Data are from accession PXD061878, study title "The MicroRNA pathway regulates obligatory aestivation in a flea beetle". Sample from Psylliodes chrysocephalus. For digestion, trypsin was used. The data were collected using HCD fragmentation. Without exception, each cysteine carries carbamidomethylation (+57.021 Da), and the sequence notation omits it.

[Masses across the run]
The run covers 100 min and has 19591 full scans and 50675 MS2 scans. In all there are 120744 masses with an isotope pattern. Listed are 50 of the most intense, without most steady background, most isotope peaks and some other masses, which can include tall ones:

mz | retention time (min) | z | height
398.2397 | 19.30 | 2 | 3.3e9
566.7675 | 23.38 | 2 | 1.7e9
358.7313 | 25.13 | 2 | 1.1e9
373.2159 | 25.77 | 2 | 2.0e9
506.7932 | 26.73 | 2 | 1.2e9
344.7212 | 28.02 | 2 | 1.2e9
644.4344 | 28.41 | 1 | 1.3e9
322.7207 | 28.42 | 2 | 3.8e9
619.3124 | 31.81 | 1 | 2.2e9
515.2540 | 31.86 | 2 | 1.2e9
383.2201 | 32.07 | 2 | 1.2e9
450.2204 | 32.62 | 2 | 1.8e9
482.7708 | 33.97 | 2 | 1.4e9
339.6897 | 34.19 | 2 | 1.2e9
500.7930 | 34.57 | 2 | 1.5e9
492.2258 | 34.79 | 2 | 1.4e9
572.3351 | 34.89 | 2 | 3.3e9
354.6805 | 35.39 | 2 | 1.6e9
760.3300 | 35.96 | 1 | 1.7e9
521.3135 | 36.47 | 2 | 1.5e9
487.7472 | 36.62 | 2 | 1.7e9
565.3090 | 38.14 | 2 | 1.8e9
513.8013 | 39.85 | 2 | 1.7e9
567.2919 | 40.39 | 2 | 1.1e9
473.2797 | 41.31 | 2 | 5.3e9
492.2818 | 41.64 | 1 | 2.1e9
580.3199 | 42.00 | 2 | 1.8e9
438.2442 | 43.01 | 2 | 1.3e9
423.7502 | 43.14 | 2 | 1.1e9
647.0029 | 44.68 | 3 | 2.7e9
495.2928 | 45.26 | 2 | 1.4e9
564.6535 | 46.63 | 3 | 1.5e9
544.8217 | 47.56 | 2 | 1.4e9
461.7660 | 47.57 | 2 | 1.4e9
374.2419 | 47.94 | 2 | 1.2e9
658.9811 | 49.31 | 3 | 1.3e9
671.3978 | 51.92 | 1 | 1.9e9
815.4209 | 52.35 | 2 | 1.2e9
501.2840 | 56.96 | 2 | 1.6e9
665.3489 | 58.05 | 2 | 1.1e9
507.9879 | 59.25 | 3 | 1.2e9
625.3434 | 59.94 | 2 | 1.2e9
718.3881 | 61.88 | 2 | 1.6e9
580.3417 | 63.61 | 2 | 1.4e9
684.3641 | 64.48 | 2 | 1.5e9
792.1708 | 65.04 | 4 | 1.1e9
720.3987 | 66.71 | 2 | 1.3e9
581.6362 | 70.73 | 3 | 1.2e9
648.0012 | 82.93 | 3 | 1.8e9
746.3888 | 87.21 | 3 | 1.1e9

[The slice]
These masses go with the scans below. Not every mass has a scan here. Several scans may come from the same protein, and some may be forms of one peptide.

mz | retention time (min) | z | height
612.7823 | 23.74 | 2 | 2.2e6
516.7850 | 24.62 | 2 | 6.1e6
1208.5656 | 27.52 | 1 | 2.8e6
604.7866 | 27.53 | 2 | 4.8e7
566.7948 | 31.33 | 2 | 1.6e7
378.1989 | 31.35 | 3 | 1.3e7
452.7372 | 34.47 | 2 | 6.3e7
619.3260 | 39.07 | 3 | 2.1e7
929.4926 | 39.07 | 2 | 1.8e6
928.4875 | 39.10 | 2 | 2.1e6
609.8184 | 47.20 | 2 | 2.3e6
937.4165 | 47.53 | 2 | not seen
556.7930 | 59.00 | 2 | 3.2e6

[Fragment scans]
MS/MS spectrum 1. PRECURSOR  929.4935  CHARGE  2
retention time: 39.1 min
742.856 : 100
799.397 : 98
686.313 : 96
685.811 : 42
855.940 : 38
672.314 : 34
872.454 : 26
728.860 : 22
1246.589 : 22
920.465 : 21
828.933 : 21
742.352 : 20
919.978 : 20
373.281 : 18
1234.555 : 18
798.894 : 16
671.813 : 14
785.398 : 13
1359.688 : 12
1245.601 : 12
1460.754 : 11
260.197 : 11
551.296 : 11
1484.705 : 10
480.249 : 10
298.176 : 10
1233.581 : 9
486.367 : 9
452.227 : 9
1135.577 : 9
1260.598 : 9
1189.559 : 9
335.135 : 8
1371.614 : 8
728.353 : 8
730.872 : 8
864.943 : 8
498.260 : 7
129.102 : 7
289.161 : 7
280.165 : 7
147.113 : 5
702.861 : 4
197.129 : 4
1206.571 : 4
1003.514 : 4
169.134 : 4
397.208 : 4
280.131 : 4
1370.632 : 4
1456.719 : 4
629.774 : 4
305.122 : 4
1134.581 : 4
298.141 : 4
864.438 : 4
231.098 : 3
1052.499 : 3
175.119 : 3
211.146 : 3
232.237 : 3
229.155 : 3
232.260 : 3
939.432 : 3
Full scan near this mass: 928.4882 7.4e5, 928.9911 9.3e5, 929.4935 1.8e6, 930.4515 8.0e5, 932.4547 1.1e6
Top candidate: IPLEDRDYCAHLLLK as its M+2 isotope
Confidence: moderate, 75%
Protein: NADH dehydrogenase [ubiquinone] 1 beta subcomplex subunit 7 (PSYICH_LOCUS15451, A0A9P0DB35), if the peptide is right
Fragment matches:
129.102  y1-H2O
147.113  y1
211.146  b2
260.197  y2
373.281  y3
486.367  y4
685.811  b11 2+
686.313  b11 2+ isotope
742.352  b12 2+
742.856  b12 2+ isotope
798.894  b13 2+
799.397  b13 2+ isotope
919.978  p-NH3 2+
1370.632  b11

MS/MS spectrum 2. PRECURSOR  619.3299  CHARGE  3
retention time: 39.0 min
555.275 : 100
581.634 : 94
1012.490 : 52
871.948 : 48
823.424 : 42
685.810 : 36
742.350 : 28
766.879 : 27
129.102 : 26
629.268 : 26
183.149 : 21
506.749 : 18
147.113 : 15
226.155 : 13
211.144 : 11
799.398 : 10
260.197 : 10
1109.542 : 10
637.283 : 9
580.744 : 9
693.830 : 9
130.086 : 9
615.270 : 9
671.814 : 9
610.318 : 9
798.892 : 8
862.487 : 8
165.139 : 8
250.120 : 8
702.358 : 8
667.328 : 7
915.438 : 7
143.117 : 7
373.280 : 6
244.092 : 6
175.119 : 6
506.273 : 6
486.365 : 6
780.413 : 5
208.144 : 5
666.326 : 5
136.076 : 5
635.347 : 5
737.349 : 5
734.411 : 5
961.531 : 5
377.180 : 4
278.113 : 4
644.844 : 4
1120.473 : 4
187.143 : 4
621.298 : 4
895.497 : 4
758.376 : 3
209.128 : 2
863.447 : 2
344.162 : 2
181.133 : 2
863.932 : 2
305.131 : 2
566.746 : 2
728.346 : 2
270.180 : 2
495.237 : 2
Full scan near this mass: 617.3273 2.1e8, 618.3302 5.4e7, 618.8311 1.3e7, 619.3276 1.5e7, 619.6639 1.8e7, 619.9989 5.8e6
Top candidate: IPLEDRDYCAHLLLK
Confidence: very high, 99%
Protein: NADH dehydrogenase [ubiquinone] 1 beta subcomplex subunit 7 (PSYICH_LOCUS15451, A0A9P0DB35)
Fragment matches:
129.102  y1-H2O
130.086  y1-NH3
136.076  Y immonium
147.113  y1
183.149  a2
187.143  y3 2+
211.144  b2
260.197  y2
373.280  y3
486.365  y4
581.634  y14 3+
644.844  y10 2+
685.810  b11 2+
702.358  y11 2+
742.350  b12 2+
766.879  y12 2+
798.892  b13 2+
799.398  b13 2+ isotope
823.424  y13 2+
871.948  y14 2+

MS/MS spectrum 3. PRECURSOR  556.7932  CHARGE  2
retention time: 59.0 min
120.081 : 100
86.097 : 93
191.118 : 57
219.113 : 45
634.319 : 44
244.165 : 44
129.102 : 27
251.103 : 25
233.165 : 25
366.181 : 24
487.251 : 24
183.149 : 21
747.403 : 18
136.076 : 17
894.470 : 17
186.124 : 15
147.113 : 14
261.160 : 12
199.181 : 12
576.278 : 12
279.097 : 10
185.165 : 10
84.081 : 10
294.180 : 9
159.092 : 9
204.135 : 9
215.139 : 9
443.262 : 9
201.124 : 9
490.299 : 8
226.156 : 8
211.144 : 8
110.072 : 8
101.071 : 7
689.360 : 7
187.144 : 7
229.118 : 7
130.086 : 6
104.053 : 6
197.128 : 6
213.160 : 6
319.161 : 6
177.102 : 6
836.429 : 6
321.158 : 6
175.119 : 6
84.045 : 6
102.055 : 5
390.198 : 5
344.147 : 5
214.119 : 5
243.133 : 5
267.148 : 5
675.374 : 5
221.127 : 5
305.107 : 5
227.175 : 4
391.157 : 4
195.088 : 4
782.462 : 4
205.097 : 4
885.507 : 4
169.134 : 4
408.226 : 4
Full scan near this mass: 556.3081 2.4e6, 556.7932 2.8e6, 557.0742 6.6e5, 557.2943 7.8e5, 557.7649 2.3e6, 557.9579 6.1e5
Top candidate: AFFLFGGEPK
Confidence: very high, 99%
Protein: Nuclear pore complex protein Nup155 (PSYICH_LOCUS5869, A0A9P0CU75)
Fragment matches:
84.045  E-H2O immonium
84.081  K-NH3 immonium
86.097  L/I immonium
102.055  E immonium
120.081  F immonium
129.102  y1-H2O
130.086  y1-NH3
147.113  y1
177.102  internal FG-CO
191.118  a2
205.097  internal FG
219.113  b2
226.156  y2-H2O
233.165  internal FL-CO
244.165  y2
261.160  internal FL
366.181  b3
408.226  internal FFL
487.251  y5
634.319  y6
747.403  y7
894.470  y8

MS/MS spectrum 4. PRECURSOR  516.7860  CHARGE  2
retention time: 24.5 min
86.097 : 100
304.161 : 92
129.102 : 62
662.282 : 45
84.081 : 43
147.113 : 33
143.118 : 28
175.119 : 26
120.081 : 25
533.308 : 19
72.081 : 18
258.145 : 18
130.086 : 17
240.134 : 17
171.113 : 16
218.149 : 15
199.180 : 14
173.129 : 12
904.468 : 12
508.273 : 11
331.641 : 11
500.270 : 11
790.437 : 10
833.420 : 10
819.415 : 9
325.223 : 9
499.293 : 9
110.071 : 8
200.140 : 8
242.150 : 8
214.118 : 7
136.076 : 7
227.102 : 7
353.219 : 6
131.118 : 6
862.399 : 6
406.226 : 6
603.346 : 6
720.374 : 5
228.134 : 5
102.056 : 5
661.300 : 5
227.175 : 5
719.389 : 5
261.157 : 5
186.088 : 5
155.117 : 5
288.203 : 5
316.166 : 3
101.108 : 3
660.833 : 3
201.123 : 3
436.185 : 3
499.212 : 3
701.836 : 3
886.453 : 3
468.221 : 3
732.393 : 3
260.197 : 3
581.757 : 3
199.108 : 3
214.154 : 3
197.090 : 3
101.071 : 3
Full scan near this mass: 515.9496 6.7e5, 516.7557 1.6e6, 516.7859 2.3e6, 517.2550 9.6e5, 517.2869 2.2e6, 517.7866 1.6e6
Top candidate: KANWPFAAK
Confidence: very high, 99%
Protein: NADH dehydrogenase [ubiquinone] 1 beta subcomplex subunit 7 (PSYICH_LOCUS15451, A0A9P0DB35)
Fragment matches:
84.081  K-NH3 immonium
101.108  a1
120.081  F immonium
129.102  y1-H2O
130.086  y1-NH3
147.113  y1
200.140  b2
201.123  y2-NH3
218.149  y2
316.166  internal PFA
508.273  p-NH3 2+
533.308  y5
719.389  y6
833.420  y7
886.453  b8
904.468  y8

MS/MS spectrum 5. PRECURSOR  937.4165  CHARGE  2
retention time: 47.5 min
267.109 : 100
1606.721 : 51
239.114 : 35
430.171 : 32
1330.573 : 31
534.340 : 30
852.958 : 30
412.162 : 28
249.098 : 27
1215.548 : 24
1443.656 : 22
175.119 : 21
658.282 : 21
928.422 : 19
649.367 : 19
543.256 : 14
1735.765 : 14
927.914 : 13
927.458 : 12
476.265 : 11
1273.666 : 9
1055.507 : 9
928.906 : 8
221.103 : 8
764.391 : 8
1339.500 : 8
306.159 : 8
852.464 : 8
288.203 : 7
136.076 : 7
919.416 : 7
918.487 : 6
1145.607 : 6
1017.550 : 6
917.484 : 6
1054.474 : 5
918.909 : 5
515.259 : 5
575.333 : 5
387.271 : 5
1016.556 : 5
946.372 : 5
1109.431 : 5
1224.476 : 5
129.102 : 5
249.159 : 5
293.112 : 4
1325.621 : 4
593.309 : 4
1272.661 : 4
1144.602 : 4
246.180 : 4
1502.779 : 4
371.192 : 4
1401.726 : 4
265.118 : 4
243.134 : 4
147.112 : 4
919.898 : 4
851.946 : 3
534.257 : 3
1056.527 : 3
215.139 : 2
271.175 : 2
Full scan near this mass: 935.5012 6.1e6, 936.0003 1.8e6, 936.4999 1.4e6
Top candidate: HEYLDCQYDDFVIR as its M+1 isotope
Confidence: very high, 99%
Protein: NADH dehydrogenase [ubiquinone] 1 beta subcomplex subunit 7 (PSYICH_LOCUS15451, A0A9P0DB35)
Fragment matches:
136.076  Y immonium
175.119  y1
239.114  a2
249.098  b2-H2O
265.118  internal EY-CO
267.109  b2
271.175  y2-NH3
288.203  y2
293.112  internal EY
387.271  y3
412.162  b3-H2O
430.171  b3
515.259  a4
534.340  y4
543.256  b4
649.367  y5
658.282  b5
764.391  y6
927.458  y7
927.914  p-H2O 2+
928.422  p-H2O 2+ isotope
946.372  b7
1055.507  y8
1109.431  b8
1215.548  y9
1330.573  y10
1339.500  b10
1443.656  y11
1606.721  y12
1735.765  y13

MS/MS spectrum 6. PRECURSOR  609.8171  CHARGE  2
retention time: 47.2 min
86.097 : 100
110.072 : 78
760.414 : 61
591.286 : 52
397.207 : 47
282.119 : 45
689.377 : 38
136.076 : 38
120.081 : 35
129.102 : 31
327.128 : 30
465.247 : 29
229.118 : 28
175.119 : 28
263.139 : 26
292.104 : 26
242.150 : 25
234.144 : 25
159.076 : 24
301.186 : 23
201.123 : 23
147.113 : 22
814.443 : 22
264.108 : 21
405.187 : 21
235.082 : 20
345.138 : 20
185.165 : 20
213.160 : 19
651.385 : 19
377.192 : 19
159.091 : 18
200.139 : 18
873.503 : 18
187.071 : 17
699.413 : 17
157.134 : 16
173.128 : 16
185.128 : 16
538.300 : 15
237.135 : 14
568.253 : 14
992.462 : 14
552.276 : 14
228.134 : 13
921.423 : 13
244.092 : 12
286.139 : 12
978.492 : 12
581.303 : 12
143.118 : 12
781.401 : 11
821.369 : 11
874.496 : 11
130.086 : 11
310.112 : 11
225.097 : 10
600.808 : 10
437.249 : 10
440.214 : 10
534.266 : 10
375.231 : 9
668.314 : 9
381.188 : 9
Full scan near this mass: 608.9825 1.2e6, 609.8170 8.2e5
Top candidate: HN(-17.03)GLYLYLSR
Confidence: moderate, 70%
Protein: Nuclear pore complex protein Nup155 (PSYICH_LOCUS5869, A0A9P0CU75), if the peptide is right
Fragment matches:
86.097  L/I immonium
110.072  H immonium
136.076  Y immonium
175.119  y1
235.082  b2
264.108  a3
292.104  b3
375.231  y3
377.192  a4
405.187  b4
440.214  internal YLY
538.300  y4
568.253  b5
600.808  p-H2O 2+
651.385  y5
814.443  y6

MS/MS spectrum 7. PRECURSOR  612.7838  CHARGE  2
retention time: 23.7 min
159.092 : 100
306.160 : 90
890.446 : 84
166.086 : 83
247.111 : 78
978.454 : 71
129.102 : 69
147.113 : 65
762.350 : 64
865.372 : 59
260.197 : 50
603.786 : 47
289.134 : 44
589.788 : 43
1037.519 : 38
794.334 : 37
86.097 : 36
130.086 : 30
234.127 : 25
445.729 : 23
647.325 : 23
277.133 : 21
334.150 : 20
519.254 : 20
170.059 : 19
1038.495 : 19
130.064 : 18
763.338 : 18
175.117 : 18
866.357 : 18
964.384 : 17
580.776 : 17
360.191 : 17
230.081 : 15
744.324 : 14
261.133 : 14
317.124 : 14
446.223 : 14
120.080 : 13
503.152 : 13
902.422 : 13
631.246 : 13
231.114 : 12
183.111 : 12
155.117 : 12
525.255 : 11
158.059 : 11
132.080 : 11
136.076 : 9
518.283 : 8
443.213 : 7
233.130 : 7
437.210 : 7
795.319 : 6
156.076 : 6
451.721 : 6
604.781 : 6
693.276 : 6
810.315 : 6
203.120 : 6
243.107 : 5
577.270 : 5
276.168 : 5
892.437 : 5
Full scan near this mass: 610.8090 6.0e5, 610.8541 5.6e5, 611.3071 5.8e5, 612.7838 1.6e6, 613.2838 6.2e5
Top candidate: VM(+15.99)IATEEEMR
Confidence: very high, 99%
Protein: NADH dehydrogenase [ubiquinone] 1 beta subcomplex subunit 7 (PSYICH_LOCUS15451, A0A9P0DB35)
Fragment matches:
86.097  L/I immonium
175.117  y1
183.111  b2-CH4SO
247.111  b2
289.134  y2-NH3
306.160  y2
360.191  b3
794.334  y6
865.372  y7
978.454  y8
Likely co-fragmented peptide: WFKDEEEIK (2+, m/z 612.30): y1 147.113, y2 260.197, y4 518.283, y5 647.325, y6 762.350, y7 890.446, y8 1037.519

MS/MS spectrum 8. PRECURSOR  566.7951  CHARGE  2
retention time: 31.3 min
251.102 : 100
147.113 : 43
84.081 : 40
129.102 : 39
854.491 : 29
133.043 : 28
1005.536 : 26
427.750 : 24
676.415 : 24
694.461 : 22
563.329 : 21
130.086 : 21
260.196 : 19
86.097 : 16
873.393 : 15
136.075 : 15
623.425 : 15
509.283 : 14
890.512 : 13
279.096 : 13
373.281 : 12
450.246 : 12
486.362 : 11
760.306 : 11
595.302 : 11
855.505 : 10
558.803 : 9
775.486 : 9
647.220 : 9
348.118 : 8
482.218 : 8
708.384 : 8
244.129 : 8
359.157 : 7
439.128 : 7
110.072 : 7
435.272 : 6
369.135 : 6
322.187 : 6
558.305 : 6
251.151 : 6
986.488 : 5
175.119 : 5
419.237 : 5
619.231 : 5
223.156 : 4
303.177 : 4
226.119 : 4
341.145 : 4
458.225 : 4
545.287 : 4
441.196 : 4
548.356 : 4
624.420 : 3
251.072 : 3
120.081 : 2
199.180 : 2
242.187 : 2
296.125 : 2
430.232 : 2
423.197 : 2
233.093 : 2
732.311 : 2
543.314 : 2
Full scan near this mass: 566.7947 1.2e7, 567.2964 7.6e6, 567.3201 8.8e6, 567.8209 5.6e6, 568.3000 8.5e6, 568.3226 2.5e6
Relative to scan 2, the neutral mass is about 723.39 Da lighter. Shared peaks include that scan's y1, y2, y3 and y4.
Top candidate: DYCAHLLLK
Confidence: very high, 99%
Protein: NADH dehydrogenase [ubiquinone] 1 beta subcomplex subunit 7 (PSYICH_LOCUS15451, A0A9P0DB35)
Fragment matches:
84.081  K-NH3 immonium
86.097  L/I immonium
110.072  H immonium
129.102  y1-H2O
130.086  y1-NH3
133.043  C(cam) immonium
136.075  Y immonium
147.113  y1
223.156  internal HL-CO
242.187  y2-H2O
251.102  a2
251.151  internal HL
260.196  y2
279.096  b2
322.187  internal AHL
369.135  internal CAH
373.281  y3
419.237  y7-NH3 2+
427.750  y7 2+
435.272  internal AHLL
439.128  b3
482.218  internal CAHL
486.362  y4
509.283  y8 2+
619.231  a5
623.425  y5
647.220  b5
694.461  y6
732.311  a6
760.306  b6
854.491  y7
873.393  b7
986.488  b8
Likely co-fragmented peptide: KDDVILFAGR (2+, m/z 567.32): y1 175.119, b2 244.129, y3 303.177, b3 359.157, y4 450.246, b4 458.225, y5 563.329, y6 676.415, y7 775.486, y8 890.512, y9 1005.536

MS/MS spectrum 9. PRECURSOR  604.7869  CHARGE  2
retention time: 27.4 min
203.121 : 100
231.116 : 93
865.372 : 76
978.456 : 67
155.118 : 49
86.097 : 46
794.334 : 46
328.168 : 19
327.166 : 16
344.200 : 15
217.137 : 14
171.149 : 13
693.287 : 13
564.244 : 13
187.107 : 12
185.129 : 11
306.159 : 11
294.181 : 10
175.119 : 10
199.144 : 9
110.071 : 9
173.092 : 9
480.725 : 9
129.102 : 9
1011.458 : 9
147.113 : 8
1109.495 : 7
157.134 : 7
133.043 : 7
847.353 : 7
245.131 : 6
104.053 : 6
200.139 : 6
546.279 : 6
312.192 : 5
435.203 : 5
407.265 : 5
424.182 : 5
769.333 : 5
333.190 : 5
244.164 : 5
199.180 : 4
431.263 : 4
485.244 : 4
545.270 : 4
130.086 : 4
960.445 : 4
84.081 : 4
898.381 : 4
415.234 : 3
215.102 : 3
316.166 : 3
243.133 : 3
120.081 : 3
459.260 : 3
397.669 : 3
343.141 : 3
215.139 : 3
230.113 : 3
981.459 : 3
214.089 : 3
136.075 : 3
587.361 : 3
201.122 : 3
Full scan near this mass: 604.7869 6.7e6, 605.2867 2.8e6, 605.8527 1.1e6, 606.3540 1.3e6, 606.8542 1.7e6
Compared with scan 7, the neutral mass is about 15.99 Da lighter. The peaks in common include scan 7's y1, y2, y6, y7 and y8. Shifted by that mass: scan 7's b2 to 231.116, b3 to 344.200.
Top candidate: VMIATEEEMR
Confidence: very high, 99%
Protein: NADH dehydrogenase [ubiquinone] 1 beta subcomplex subunit 7 (PSYICH_LOCUS15451, A0A9P0DB35)
Fragment matches:
86.097  L/I immonium
104.053  M immonium
157.134  internal IA-CO
173.092  internal AT
175.119  y1
185.129  internal IA
203.121  a2
217.137  internal MI-CO
231.116  b2
245.131  internal MI
306.159  y2
316.166  internal MIA
344.200  b3
397.669  y6 2+
415.234  b4
424.182  y7-H2O 2+
435.203  y3
480.725  y8-H2O 2+
564.244  y4
693.287  y5
794.334  y6
847.353  y7-H2O
865.372  y7
960.445  y8-H2O
978.456  y8
1109.495  y9

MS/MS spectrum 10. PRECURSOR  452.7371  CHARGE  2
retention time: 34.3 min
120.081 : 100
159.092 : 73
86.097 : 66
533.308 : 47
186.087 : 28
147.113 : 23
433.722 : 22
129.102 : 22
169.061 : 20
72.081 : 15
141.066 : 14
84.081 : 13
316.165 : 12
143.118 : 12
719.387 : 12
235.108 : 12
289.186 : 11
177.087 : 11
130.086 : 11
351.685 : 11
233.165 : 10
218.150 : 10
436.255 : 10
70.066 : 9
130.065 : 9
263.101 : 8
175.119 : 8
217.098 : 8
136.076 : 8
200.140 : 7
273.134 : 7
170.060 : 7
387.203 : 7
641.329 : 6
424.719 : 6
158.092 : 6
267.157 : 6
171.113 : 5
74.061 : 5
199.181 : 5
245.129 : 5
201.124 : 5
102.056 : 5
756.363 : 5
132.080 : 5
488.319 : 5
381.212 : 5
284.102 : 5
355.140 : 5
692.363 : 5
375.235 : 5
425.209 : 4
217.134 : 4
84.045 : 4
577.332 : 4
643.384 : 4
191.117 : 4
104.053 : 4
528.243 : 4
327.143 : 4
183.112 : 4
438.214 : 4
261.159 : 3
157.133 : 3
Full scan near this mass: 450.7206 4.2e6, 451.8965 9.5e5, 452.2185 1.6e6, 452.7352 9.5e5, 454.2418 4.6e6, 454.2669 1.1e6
Against scan 4, the neutral mass is about 128.10 Da lighter. Recurring here: that scan's y1, y2, y5 and y6.
Top candidate: ANWPFAAK
Confidence: very high, 99%
Protein: NADH dehydrogenase [ubiquinone] 1 beta subcomplex subunit 7 (PSYICH_LOCUS15451, A0A9P0DB35)
Fragment matches:
70.066  P immonium
84.081  K-NH3 immonium
120.081  F immonium
129.102  y1-H2O
130.086  y1-NH3
147.113  y1
158.092  a2
159.092  W immonium
169.061  b2-NH3
186.087  b2
200.140  y2-H2O
201.124  y2-NH3
217.134  internal PF-CO
218.150  y2
245.129  internal PF
267.157  y5 2+
289.186  y3
316.165  internal PFA
351.685  y6-NH3 2+
355.140  b3-NH3
387.203  internal PFAA
436.255  y4
533.308  y5
719.387  y6

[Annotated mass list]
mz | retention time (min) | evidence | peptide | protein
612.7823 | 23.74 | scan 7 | VM(+15.99)IATEEEMR | NADH dehydrogenase [ubiquinone] 1 beta subcomplex subunit 7 (A0A9P0DB35)
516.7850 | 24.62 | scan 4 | KANWPFAAK | NADH dehydrogenase [ubiquinone] 1 beta subcomplex subunit 7 (A0A9P0DB35)
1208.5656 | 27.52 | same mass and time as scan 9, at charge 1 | VMIATEEEMR | NADH dehydrogenase [ubiquinone] 1 beta subcomplex subunit 7 (A0A9P0DB35)
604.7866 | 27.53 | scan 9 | VMIATEEEMR | NADH dehydrogenase [ubiquinone] 1 beta subcomplex subunit 7 (A0A9P0DB35)
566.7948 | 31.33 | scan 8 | DYCAHLLLK | NADH dehydrogenase [ubiquinone] 1 beta subcomplex subunit 7 (A0A9P0DB35)
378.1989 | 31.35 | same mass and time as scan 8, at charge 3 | DYCAHLLLK | NADH dehydrogenase [ubiquinone] 1 beta subcomplex subunit 7 (A0A9P0DB35)
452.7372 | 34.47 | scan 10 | ANWPFAAK | NADH dehydrogenase [ubiquinone] 1 beta subcomplex subunit 7 (A0A9P0DB35)
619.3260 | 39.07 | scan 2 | IPLEDRDYCAHLLLK | NADH dehydrogenase [ubiquinone] 1 beta subcomplex subunit 7 (A0A9P0DB35)
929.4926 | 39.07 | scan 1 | IPLEDRDYCAHLLLK as its M+2 isotope (uncertain) | NADH dehydrogenase [ubiquinone] 1 beta subcomplex subunit 7 (A0A9P0DB35), if the peptide is right
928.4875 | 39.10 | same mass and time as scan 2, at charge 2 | IPLEDRDYCAHLLLK | NADH dehydrogenase [ubiquinone] 1 beta subcomplex subunit 7 (A0A9P0DB35)
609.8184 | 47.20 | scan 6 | HN(-17.03)GLYLYLSR (uncertain) | Nuclear pore complex protein Nup155 (A0A9P0CU75), if the peptide is right
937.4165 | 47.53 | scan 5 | HEYLDCQYDDFVIR as its M+1 isotope | NADH dehydrogenase [ubiquinone] 1 beta subcomplex subunit 7 (A0A9P0DB35)
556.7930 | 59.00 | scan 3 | AFFLFGGEPK | Nuclear pore complex protein Nup155 (A0A9P0CU75)

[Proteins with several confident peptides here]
- Scans 2, 4, 5, 7, 8, 9 and 10: 6 peptides of NADH dehydrogenase [ubiquinone] 1 beta subcomplex subunit 7 (PSYICH_LOCUS15451, A0A9P0DB35). These scans cover residues 45-54, 58-72, 78-86 and 92-105 of its 121 residues. Scan 1 may belong here too.